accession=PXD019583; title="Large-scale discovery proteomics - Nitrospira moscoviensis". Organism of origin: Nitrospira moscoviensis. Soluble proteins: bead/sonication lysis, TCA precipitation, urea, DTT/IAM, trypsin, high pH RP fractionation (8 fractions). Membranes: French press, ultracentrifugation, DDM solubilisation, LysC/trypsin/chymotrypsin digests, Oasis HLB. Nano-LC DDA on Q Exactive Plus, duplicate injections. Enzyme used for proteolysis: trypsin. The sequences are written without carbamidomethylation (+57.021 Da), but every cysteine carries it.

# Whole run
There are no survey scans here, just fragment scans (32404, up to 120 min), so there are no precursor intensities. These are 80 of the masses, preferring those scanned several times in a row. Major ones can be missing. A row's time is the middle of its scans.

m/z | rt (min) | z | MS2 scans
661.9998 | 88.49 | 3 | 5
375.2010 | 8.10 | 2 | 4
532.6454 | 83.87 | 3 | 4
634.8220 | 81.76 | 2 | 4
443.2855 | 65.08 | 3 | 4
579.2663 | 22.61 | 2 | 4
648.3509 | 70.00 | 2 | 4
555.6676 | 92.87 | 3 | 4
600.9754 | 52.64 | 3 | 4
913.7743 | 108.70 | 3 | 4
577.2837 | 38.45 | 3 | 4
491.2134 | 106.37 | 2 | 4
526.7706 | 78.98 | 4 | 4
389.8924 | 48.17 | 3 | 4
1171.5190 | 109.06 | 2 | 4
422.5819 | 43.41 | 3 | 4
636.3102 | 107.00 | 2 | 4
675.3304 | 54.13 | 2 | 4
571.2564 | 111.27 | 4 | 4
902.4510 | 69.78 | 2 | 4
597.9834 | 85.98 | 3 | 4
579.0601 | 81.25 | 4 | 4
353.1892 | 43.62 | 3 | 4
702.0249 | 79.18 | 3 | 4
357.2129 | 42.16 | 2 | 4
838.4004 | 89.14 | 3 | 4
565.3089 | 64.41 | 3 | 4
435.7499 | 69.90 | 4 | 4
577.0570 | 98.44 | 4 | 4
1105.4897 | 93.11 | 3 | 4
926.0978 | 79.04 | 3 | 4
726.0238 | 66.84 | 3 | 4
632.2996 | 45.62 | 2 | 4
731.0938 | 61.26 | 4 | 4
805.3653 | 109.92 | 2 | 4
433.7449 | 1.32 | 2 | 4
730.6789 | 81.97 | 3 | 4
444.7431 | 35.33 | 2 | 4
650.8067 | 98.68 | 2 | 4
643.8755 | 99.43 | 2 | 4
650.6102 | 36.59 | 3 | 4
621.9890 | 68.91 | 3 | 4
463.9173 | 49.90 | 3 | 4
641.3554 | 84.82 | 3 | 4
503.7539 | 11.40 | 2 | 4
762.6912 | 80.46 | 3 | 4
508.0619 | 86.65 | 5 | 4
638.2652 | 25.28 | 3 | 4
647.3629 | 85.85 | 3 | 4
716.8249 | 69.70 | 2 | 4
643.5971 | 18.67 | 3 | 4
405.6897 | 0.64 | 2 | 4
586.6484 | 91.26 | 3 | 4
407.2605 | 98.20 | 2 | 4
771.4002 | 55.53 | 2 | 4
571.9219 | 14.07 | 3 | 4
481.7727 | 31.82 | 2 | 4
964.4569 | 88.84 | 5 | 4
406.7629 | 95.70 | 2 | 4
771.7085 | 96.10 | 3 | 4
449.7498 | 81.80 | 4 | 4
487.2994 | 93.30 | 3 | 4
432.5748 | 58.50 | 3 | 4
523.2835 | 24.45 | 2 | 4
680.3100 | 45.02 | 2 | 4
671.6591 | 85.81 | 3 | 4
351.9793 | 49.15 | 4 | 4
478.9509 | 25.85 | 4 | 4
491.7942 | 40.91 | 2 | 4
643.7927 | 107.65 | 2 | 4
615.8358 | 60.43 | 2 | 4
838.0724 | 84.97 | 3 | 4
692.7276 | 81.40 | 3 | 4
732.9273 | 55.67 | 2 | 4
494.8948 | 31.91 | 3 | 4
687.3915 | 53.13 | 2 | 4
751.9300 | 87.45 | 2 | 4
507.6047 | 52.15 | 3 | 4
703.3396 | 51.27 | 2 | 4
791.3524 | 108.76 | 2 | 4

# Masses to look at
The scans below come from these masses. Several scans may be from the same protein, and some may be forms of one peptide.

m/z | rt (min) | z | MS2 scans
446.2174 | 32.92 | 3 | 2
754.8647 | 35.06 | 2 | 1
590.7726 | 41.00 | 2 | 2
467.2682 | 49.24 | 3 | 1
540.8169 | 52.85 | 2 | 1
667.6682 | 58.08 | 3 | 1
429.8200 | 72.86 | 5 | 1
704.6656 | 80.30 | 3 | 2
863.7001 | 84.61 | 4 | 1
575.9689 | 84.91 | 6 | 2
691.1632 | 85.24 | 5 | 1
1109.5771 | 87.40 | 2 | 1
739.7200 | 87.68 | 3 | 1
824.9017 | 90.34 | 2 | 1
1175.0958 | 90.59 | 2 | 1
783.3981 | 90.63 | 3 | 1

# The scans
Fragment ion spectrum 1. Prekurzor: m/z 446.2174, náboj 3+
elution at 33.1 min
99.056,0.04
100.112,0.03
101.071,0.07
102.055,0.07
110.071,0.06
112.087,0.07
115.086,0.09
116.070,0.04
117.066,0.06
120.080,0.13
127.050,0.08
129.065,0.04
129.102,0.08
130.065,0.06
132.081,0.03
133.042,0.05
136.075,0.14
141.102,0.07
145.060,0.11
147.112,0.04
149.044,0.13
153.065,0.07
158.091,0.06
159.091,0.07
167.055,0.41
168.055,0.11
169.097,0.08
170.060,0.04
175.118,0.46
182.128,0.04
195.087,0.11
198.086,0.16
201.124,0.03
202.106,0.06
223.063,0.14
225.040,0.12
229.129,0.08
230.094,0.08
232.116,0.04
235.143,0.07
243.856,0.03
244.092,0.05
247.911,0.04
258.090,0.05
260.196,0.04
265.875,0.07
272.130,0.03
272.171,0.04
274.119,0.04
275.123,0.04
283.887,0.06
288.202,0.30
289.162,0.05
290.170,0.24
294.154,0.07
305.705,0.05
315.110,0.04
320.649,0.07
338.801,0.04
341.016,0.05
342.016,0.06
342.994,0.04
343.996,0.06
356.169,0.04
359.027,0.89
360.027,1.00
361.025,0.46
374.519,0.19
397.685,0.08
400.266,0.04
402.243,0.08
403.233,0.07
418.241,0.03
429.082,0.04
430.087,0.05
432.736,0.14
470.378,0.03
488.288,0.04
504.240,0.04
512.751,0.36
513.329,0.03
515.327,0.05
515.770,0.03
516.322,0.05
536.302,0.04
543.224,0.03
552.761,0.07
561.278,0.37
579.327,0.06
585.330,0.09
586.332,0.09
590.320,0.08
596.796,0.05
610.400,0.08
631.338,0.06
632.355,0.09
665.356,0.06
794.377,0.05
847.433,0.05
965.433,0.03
Match: GSAPCGLDTFRR (99%)
Protein: Uncharacterized protein (NITMOv2_0519, A0A0K2G7Q4)
Assignments:
112.087 R-NH3 immonium
117.066 a2+
120.080 F immonium
127.050 b2-H2O+
133.042 C(cam) immonium
145.060 b2+
158.091 y1-NH3+
175.118 y1+
198.086 b3-H2O+
290.170 y4++
315.110 internal-PCG
374.519 y9+++
432.736 y7++
504.240 y8-NH3++
512.751 y8++
543.224 internal-PCGLD
552.761 y9-NH3++
561.278 y9++
596.796 y10++
847.433 y7-NH3+

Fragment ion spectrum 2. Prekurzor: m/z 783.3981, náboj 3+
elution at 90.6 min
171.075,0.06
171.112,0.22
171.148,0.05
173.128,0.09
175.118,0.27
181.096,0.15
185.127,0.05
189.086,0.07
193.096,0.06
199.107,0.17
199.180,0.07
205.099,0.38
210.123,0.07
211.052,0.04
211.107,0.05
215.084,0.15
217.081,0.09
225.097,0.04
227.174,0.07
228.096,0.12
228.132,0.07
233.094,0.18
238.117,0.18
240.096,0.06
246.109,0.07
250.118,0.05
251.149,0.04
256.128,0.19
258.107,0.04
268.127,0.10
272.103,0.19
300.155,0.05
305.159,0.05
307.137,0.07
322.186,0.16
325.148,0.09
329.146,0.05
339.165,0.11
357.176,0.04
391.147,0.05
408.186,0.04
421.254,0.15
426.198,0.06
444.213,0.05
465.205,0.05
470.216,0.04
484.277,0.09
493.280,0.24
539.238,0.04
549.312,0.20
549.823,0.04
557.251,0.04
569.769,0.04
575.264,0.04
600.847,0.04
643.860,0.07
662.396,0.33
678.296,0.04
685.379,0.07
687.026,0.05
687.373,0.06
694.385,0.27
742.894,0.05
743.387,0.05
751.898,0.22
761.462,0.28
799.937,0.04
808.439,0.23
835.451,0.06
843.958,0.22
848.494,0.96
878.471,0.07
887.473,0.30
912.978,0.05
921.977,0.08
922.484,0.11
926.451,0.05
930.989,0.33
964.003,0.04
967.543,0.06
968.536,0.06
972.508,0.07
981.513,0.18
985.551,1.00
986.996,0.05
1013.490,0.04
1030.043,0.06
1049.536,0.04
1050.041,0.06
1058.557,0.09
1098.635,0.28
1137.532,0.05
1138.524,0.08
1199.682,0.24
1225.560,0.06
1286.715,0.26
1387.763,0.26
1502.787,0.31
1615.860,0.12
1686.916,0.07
Match: MTGPTSSALDTSTLHSVLQVFR (99%)
Protein: Uncharacterized protein (NITMOv2_0519, A0A0K2G7Q4)
Assignments:
171.075 internal-TS-H2O
171.112 internal-PT-CO
175.118 y1+
181.096 internal-PT-H2O
185.127 internal-AL
189.086 internal-TS
199.107 internal-PT
205.099 a2+
215.084 b2-H2O+
217.081 internal-DT
225.097 internal-HS
228.096 internal-SSA-H2O
228.132 internal-QV
233.094 b2+
238.117 internal-TGP-H2O
246.109 internal-SSA
251.149 internal-LH
256.128 internal-TGP
272.103 b3-H2O+
300.155 internal-ALD
305.159 y2-NH3+
322.186 y2+
357.176 internal-TGPT
421.254 y3+
484.277 y8-H2O++
493.280 y8++
549.312 y4+
549.823 y9++
643.860 y11++
662.396 y5+
685.379 y12-H2O++
687.026 y19+++
694.385 y12++
742.894 y13-H2O++
743.387 y13-NH3++
751.898 y13++
761.462 y6+
808.439 y14++
835.451 y15-NH3++
843.958 y15++
848.494 y7+
878.471 y16-H2O++
887.473 y16++
921.977 y17-H2O++
922.484 y17-NH3++
930.989 y17++
967.543 y8-H2O+
972.508 y18-H2O++
981.513 y18++
985.551 y8+
1030.043 y19++
1049.536 y20-H2O++
1050.041 y20-NH3++
1058.557 y20++
1098.635 y9+
1199.682 y10+
1286.715 y11+
1387.763 y12+
1502.787 y13+
1615.860 y14+
1686.916 y15+

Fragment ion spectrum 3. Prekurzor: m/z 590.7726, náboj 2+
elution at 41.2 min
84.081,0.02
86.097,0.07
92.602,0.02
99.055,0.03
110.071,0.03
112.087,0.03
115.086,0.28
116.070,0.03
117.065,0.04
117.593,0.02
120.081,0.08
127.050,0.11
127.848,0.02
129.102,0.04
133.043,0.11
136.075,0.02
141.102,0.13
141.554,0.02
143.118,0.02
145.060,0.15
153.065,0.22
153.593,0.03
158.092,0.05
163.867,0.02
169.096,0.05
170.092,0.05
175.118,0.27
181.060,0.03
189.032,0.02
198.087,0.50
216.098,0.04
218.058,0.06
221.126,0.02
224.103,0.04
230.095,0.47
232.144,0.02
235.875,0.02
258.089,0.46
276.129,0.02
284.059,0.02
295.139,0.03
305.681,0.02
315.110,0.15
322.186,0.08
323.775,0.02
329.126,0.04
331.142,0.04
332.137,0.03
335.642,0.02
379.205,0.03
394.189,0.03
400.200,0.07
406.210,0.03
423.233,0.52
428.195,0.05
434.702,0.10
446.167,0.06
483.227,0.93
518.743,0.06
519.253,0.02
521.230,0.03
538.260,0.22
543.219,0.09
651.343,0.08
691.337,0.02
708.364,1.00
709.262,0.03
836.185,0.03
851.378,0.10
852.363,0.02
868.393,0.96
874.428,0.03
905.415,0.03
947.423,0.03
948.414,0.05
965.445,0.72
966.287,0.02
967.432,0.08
Against scan 1, this peptide measures about 156.10 Da lighter. The peaks in common include that scan's b2+ and y1+. Moved by the same mass, divided by the ion's charge: that scan's y8++ to 434.702 (y7++ here), y9++ to 483.227 (y8++ here), y10++ to 518.743 (y9++ here).
Match: GSAPCGLDTFR (99%)
Protein: Uncharacterized protein (NITMOv2_0519, A0A0K2G7Q4)
Assignments:
86.097 L/I immonium
112.087 R-NH3 immonium
117.065 a2+
120.081 F immonium
127.050 b2-H2O+
133.043 C(cam) immonium
141.102 internal-AP-CO
145.060 b2+
158.092 y1-NH3+
169.096 internal-AP
175.118 y1+
198.087 b3-H2O+
216.098 b3+
218.058 internal-CG
230.095 internal-PC-CO
258.089 internal-PC
295.139 b4-H2O+
315.110 internal-PCG
322.186 y2+
329.126 internal-APC
331.142 internal-CGL
406.210 y3-NH3+
423.233 y3+
428.195 internal-PCGL
434.702 y7++
446.167 internal-CGLD
483.227 y8++
518.743 y9++
521.230 y4-NH3+
538.260 y4+
543.219 internal-PCGLD
651.343 y5+
691.337 y6-NH3+
708.364 y6+
868.393 y7+
948.414 y8-NH3+
965.445 y8+

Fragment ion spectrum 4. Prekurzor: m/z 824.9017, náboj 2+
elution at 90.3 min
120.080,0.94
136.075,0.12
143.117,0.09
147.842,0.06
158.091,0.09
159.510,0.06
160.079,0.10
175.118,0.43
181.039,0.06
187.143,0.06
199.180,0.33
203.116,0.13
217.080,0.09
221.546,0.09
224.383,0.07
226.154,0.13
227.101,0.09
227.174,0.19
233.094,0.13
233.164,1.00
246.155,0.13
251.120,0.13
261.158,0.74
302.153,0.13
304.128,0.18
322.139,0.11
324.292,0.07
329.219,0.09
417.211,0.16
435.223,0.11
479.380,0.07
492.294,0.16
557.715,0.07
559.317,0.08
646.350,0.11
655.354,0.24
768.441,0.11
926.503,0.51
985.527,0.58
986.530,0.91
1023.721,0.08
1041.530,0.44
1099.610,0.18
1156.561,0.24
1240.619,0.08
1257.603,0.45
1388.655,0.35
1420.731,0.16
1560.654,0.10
Match: LFMTDDTGLYFVAR (99%)
Protein: Uncharacterized protein (NITMOv2_0519, A0A0K2G7Q4)
Assignments:
120.080 F immonium
136.075 Y immonium
158.091 y1-NH3+
175.118 y1+
217.080 internal-TD
233.094 internal-MT
233.164 a2+
246.155 y2+
261.158 b2+
435.223 internal-TGLY
492.294 y4+
655.354 y5+
768.441 y6+
926.503 y8+
1041.530 y9+
1156.561 y10+
1257.603 y11+
1388.655 y12+

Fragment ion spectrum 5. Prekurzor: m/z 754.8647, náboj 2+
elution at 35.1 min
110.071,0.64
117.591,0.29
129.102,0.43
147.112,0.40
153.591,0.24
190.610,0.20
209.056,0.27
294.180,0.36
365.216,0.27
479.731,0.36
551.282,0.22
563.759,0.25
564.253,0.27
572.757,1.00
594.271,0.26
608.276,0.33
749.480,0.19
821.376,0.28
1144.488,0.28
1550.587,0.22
Match: EYGRFPAHADAFK (90%)
Protein: Uncharacterized protein (NITMOv2_0519, A0A0K2G7Q4)
Assignments:
110.071 H immonium
129.102 y1-H2O+
147.112 y1+
294.180 y2+
365.216 y3+
479.731 b8++
551.282 y5+
563.759 b10-H2O++
564.253 b10-NH3++
572.757 b10++
608.276 b11++

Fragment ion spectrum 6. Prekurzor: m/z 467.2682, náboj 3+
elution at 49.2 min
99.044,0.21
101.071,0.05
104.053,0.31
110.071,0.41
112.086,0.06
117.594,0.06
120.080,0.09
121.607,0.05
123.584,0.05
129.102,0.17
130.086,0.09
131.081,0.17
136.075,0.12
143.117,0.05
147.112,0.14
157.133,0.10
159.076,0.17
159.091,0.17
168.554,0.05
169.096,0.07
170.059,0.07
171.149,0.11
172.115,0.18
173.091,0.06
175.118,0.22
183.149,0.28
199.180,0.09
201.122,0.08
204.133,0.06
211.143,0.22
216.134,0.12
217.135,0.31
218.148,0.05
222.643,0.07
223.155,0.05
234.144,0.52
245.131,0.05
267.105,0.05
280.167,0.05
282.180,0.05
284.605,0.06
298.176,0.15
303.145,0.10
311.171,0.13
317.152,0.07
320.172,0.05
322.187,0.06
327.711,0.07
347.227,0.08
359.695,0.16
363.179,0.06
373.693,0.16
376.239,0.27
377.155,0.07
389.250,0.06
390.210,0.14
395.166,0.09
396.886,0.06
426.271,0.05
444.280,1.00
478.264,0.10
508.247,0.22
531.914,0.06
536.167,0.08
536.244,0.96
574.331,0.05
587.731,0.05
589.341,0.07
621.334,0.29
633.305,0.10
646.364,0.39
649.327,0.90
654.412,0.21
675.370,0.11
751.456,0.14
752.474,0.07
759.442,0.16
Match: YRSELPPIPLSK (99%)
Protein: Uncharacterized protein (NITMOv2_0519, A0A0K2G7Q4)
Assignments:
112.086 R-NH3 immonium
129.102 y1-H2O+
130.086 y1-NH3+
136.075 Y immonium
147.112 y1+
183.149 internal-LP-CO
201.122 internal-LS
211.143 internal-LP
216.134 y2-H2O+
222.643 y4++
234.144 y2+
298.176 internal-PLS
303.145 b2-NH3+
320.172 b2+
327.711 y6++
347.227 y3+
373.693 b6++
376.239 y7++
426.271 y4-H2O+
444.280 y4+
508.247 a4+
536.244 b4+
621.334 a5+
649.327 b5+
654.412 y6+

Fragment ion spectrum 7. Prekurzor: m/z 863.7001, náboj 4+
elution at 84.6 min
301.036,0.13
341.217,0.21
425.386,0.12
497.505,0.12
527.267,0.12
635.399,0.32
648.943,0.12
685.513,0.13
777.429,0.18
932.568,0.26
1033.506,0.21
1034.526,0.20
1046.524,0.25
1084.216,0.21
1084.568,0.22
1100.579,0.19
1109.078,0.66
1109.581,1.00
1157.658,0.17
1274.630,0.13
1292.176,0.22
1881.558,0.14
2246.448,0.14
Match: TVIAFQAHHIDPAFYDRFYPQPSLPLIHR at M+2 (55%)
Protein: Uncharacterized protein (NITMOv2_0519, A0A0K2G7Q4), if the peptide is right
Assignments:
635.399 y5+
932.568 y8+
1100.579 b10-H2O+
1109.078 y18++
1109.581 y18++ isotope
1157.658 y10+

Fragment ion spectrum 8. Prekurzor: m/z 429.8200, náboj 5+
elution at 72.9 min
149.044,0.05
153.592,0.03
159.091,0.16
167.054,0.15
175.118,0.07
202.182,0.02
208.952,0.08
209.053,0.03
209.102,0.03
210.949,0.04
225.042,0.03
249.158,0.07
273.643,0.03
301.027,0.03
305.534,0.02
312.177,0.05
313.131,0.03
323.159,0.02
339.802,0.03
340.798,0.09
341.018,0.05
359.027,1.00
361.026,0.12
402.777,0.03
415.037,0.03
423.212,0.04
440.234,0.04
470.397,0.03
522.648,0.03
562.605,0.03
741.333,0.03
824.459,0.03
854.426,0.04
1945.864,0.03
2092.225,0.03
Match: YILAHELGHAWLDWQHR (90%)
Protein: IrrE N-terminal-like domain-containing protein (NITMOv2_4414, A0A0K2GIU4)
Assignments:
159.091 W immonium
175.118 y1+
249.158 a2+
312.177 y2+
423.212 y3-NH3+
440.234 y3+
741.333 y5+
854.426 y6+

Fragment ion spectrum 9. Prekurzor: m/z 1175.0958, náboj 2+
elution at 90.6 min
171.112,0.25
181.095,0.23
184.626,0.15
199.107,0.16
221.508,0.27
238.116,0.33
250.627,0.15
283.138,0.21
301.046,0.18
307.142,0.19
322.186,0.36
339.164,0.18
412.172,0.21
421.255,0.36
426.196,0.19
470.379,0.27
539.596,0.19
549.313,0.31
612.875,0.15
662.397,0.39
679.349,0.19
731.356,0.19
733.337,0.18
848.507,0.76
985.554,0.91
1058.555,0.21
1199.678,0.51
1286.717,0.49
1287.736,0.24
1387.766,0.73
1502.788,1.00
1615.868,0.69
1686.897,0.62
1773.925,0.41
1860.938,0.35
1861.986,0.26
Match: MTGPTSSALDTSTLHSVLQVFR at M+1 (99%)
Protein: Uncharacterized protein (NITMOv2_0519, A0A0K2G7Q4)
Assignments:
171.112 internal-PT-CO
181.095 internal-PT-H2O
199.107 internal-PT
322.186 y2+
421.255 y3+
549.313 y4+
662.397 y5+
848.507 y7+
985.554 y8+
1058.555 y20++
1199.678 y10+
1286.717 y11+
1387.766 y12+
1502.788 y13+
1615.868 y14+
1686.897 y15+
1773.925 y16+

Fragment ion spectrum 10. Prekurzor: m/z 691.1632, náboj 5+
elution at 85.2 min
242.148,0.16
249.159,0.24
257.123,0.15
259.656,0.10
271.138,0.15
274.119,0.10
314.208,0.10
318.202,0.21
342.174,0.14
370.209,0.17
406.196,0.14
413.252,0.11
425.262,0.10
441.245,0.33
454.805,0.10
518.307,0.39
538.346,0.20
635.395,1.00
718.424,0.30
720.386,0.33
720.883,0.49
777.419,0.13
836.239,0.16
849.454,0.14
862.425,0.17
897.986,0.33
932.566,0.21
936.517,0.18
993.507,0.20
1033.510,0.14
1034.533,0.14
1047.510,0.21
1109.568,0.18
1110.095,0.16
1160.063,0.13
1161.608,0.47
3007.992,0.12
Match: TVIAFQAHHIDPAFYDRFYPQPSLPLIHR at M+2 (55%)
Protein: Uncharacterized protein (NITMOv2_0519, A0A0K2G7Q4), if the peptide is right
Assignments:
314.208 b3+
318.202 y5++
425.262 y3+
538.346 y4+
635.395 y5+
932.566 y8+

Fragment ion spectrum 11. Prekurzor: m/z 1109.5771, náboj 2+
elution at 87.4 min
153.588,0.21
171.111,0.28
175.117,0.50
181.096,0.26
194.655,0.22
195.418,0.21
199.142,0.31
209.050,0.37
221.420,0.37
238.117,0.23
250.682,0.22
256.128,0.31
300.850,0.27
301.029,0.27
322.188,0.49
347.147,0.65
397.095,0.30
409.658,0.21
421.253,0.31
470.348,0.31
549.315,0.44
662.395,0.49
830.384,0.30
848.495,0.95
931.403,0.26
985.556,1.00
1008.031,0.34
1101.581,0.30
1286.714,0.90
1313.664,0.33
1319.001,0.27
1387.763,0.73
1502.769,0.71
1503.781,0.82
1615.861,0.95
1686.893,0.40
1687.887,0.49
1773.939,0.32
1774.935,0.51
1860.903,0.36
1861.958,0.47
Match: TGPTSSALDTSTLHSVLQVFR at M+1 (99%)
Protein: Uncharacterized protein (NITMOv2_0519, A0A0K2G7Q4)
Assignments:
175.117 y1+
238.117 b3-H2O+
256.128 b3+
322.188 y2+
421.253 y3+
549.315 y4+
662.395 y5+
830.384 b9+
848.495 y7+
985.556 y8+
1286.714 y11+
1387.763 y12+
1615.861 y14+
1773.939 y16+
1774.935 y16+ isotope

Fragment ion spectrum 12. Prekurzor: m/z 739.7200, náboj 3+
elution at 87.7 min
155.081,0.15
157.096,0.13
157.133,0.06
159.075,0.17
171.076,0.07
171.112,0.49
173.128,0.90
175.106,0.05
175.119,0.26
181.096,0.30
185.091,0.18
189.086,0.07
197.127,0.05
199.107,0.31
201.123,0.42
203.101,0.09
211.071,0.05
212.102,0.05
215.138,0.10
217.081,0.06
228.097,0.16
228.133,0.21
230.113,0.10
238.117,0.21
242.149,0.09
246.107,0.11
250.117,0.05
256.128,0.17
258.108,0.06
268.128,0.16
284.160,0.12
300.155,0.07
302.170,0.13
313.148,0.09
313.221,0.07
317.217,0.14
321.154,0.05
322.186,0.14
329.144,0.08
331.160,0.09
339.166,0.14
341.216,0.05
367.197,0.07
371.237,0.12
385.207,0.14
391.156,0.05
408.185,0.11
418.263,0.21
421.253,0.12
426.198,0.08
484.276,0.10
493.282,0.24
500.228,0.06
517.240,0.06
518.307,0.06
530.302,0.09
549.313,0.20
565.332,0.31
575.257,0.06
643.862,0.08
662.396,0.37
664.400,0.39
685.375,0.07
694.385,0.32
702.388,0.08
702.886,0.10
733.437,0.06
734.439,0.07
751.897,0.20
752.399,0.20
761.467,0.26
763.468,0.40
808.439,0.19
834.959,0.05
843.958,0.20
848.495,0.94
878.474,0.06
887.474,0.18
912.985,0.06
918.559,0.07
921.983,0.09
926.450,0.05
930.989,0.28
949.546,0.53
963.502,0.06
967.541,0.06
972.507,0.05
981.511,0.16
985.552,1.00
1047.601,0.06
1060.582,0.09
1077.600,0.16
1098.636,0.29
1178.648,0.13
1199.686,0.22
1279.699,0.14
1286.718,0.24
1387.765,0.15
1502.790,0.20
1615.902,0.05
Relative to scan 2, this peptide measures about 131.03 Da lighter. Recurring here: that scan's y12++, y13+, y13++, y14++, y15++, y16++, y17++ and y18++.
Match: TGPTSSALDTSTLHSVLQVFR (99%)
Protein: Uncharacterized protein (NITMOv2_0519, A0A0K2G7Q4)
Assignments:
155.081 internal-GP
159.075 b2+
171.076 internal-TS-H2O
171.112 internal-PT-CO
175.119 y1+
181.096 internal-PT-H2O
189.086 internal-TS
197.127 internal-TL-H2O
199.107 internal-PT
215.138 internal-TL
217.081 internal-DT
228.097 internal-SSA-H2O
228.133 a3+
238.117 b3-H2O+
242.149 internal-LQ
246.107 internal-SSA
256.128 b3+
300.155 internal-ALD
322.186 y2+
339.166 b4-H2O+
341.216 internal-VLQ
421.253 y3+
426.198 b5-H2O+
484.276 y8-H2O++
493.282 y8++
549.313 y4+
643.862 y11++
662.396 y5+
685.375 y12-H2O++
694.385 y12++
751.897 y13++
752.399 y13++ isotope
761.467 y6+
808.439 y14++
834.959 y15-H2O++
843.958 y15++
848.495 y7+
878.474 y16-H2O++
887.474 y16++
921.983 y17-H2O++
930.989 y17++
967.541 y8-H2O+
972.507 y18-H2O++
981.511 y18++
985.552 y8+
1098.636 y9+
1199.686 y10+
1286.718 y11+
1387.765 y12+
1502.790 y13+
Looks chimeric with: SITTQWVVFTGLK/2 at m/z 740.41, with b2+ 201.123, b3+ 302.170, y3+ 317.217, y4+ 418.263, y5+ 565.332, y6+ 664.400, y7+ 763.468, y8+ 949.546, y9+ 1077.600, y10+ 1178.648, y11+ 1279.699

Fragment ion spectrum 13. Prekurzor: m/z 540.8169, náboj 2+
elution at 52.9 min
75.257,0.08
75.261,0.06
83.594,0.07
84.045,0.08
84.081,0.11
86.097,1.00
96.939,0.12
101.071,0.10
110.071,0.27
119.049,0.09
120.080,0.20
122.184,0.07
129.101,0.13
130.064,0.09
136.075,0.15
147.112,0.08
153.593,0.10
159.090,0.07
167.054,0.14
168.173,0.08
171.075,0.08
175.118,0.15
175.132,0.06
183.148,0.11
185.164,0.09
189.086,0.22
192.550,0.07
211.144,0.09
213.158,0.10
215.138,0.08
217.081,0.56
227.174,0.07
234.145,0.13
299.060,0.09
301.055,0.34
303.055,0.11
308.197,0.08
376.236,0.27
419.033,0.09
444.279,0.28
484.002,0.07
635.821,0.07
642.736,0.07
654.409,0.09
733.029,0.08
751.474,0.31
Against scan 6, the neutral mass is about 319.16 Da lighter. The peaks in common include that scan's y1+, y2+, y4+, y6+ and y7++. Moved by the same mass: that scan's b4+ to 217.081 (b2+ here).
Match: SELPPIPLSK (99%)
Protein: Uncharacterized protein (NITMOv2_0519, A0A0K2G7Q4)
Assignments:
84.045 E-H2O immonium
84.081 K-NH3 immonium
86.097 L/I immonium
129.101 y1-H2O+
147.112 y1+
183.148 internal-LP-CO
189.086 a2+
211.144 internal-LP
217.081 b2+
234.145 y2+
308.197 internal-LPP
376.236 y7++
444.279 y4+
654.409 y6+
751.474 y7+

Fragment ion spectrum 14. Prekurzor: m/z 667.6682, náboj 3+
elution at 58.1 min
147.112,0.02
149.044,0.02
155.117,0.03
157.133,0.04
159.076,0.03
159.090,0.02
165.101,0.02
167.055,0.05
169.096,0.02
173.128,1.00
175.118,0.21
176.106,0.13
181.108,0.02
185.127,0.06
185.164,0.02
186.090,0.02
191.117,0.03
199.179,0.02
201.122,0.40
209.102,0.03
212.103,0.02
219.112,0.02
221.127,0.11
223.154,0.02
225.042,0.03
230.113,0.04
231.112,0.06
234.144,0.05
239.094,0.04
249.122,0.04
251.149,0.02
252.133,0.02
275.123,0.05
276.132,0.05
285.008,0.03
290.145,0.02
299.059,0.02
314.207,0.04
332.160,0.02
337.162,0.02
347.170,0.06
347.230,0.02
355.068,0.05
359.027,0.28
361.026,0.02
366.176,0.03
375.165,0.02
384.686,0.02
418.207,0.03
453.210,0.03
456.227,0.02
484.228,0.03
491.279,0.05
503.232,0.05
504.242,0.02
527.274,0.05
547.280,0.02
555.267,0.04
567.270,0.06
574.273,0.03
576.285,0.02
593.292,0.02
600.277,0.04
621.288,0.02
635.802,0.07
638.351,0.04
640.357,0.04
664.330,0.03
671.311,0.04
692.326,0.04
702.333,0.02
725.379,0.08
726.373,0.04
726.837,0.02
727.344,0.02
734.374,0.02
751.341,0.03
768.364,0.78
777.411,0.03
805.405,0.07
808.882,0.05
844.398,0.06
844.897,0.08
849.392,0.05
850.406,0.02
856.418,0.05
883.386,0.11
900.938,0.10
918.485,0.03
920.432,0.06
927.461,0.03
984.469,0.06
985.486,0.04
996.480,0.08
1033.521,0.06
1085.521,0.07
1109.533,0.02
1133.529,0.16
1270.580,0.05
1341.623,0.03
Match: TVIAFQAHHIDPAFYDR (99%)
Protein: Uncharacterized protein (NITMOv2_0519, A0A0K2G7Q4)
Assignments:
157.133 internal-IA-CO
169.096 internal-PA
173.128 a2+
175.118 y1+
181.108 internal-AH-CO
185.127 internal-IA
191.117 internal-AF-CO
201.122 b2+
209.102 internal-AH
219.112 internal-AF
223.154 internal-HI-CO
251.149 internal-HI
275.123 internal-HH
276.132 internal-FQ
290.145 y2+
314.207 b3+
337.162 internal-QAH
347.170 internal-AFQ
366.176 internal-HID
384.686 y6++
418.207 internal-AFQA
453.210 y3+
484.228 internal-FQAH
503.232 internal-HHID
567.270 y9++
600.277 y4+
635.802 y10++
671.311 y5+
726.837 y12-NH3++
727.344 y12-NH3++ isotope
751.341 y6-NH3+
768.364 y6+
808.882 y13++
844.398 y14++
844.897 y14++ isotope
856.418 b15++
883.386 y7+
900.938 y15++
996.480 y8+
1133.529 y9+
1270.580 y10+
1341.623 y11+

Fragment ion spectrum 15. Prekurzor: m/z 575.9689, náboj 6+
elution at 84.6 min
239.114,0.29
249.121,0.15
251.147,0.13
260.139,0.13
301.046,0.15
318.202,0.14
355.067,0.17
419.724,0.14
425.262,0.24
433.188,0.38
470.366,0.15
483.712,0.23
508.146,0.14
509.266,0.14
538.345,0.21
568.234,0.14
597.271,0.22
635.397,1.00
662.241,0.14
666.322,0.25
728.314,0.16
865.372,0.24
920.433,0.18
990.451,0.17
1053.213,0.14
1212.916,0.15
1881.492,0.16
Match: TVIAFQAHHIDPAFYDRFYPQPSLPLIHR at M+1 (60%)
Protein: Uncharacterized protein (NITMOv2_0519, A0A0K2G7Q4), if the peptide is right
Assignments:
318.202 y5++
425.262 y3+
538.345 y4+
635.397 y5+

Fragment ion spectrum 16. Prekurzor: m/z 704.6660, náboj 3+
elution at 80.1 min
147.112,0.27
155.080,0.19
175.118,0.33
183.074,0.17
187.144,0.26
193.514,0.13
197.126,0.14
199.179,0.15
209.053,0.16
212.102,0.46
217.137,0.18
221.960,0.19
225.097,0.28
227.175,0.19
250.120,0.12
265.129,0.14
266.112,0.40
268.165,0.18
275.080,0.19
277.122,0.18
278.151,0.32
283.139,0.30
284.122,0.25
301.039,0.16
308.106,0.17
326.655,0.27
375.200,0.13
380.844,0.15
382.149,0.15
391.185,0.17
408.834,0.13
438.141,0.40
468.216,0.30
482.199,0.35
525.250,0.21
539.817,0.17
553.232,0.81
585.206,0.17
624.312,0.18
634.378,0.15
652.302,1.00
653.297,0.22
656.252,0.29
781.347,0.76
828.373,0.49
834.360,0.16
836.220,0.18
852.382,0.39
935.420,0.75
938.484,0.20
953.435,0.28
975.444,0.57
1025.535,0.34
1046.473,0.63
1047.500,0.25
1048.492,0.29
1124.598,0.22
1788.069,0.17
Match: HSEQAVEATIAFCNYIMK (99%)
Protein: Uncharacterized protein (NITMOv2_0519, A0A0K2G7Q4)
Assignments:
147.112 y1+
225.097 b2+
275.080 internal-CN
277.122 b5++
278.151 y2+
308.106 internal-FC
326.655 b6++
438.141 internal-CNY
468.216 b9-H2O++
482.199 b4+
525.250 b10-NH3++
553.232 b5+
624.312 a6+
652.302 b6+
781.347 b7+
828.373 y6+
834.360 b8-H2O+
852.382 b8+
935.420 b9-H2O+
953.435 b9+
975.444 y7+
1046.473 y8+
1048.492 b10-H2O+

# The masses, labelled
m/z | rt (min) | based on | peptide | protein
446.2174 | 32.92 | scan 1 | GSAPCGLDTFRR | Uncharacterized protein (A0A0K2G7Q4)
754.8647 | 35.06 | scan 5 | EYGRFPAHADAFK | Uncharacterized protein (A0A0K2G7Q4)
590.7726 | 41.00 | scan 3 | GSAPCGLDTFR | Uncharacterized protein (A0A0K2G7Q4)
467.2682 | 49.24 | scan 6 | YRSELPPIPLSK | Uncharacterized protein (A0A0K2G7Q4)
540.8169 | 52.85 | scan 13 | SELPPIPLSK | Uncharacterized protein (A0A0K2G7Q4)
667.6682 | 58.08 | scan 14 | TVIAFQAHHIDPAFYDR | Uncharacterized protein (A0A0K2G7Q4)
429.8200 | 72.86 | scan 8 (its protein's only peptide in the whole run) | YILAHELGHAWLDWQHR | IrrE N-terminal-like domain-containing protein (A0A0K2GIU4) (rests on one peptide)
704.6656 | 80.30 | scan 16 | HSEQAVEATIAFCNYIMK | Uncharacterized protein (A0A0K2G7Q4)
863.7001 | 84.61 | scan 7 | TVIAFQAHHIDPAFYDRFYPQPSLPLIHR at M+2 (uncertain) | Uncharacterized protein (A0A0K2G7Q4), if the peptide is right
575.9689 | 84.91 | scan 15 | TVIAFQAHHIDPAFYDRFYPQPSLPLIHR at M+1 (uncertain) | Uncharacterized protein (A0A0K2G7Q4), if the peptide is right
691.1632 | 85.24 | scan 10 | TVIAFQAHHIDPAFYDRFYPQPSLPLIHR at M+2 (uncertain) | Uncharacterized protein (A0A0K2G7Q4), if the peptide is right
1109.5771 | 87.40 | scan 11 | TGPTSSALDTSTLHSVLQVFR at M+1 | Uncharacterized protein (A0A0K2G7Q4)
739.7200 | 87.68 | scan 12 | TGPTSSALDTSTLHSVLQVFR | Uncharacterized protein (A0A0K2G7Q4)
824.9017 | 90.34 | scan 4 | LFMTDDTGLYFVAR | Uncharacterized protein (A0A0K2G7Q4)
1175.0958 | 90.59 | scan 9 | MTGPTSSALDTSTLHSVLQVFR at M+1 | Uncharacterized protein (A0A0K2G7Q4)
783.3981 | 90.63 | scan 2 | MTGPTSSALDTSTLHSVLQVFR | Uncharacterized protein (A0A0K2G7Q4)

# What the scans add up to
- Scans 1, 2, 3, 4, 5, 6, 9, 11, 12, 13, 14 and 16: 10 peptides of Uncharacterized protein (NITMOv2_0519, A0A0K2G7Q4). These scans cover residues 1-22, 42-53, 109-122, 199-210 and 355-402 of its 438 residues. Scans 7, 10 and 15 may belong here too.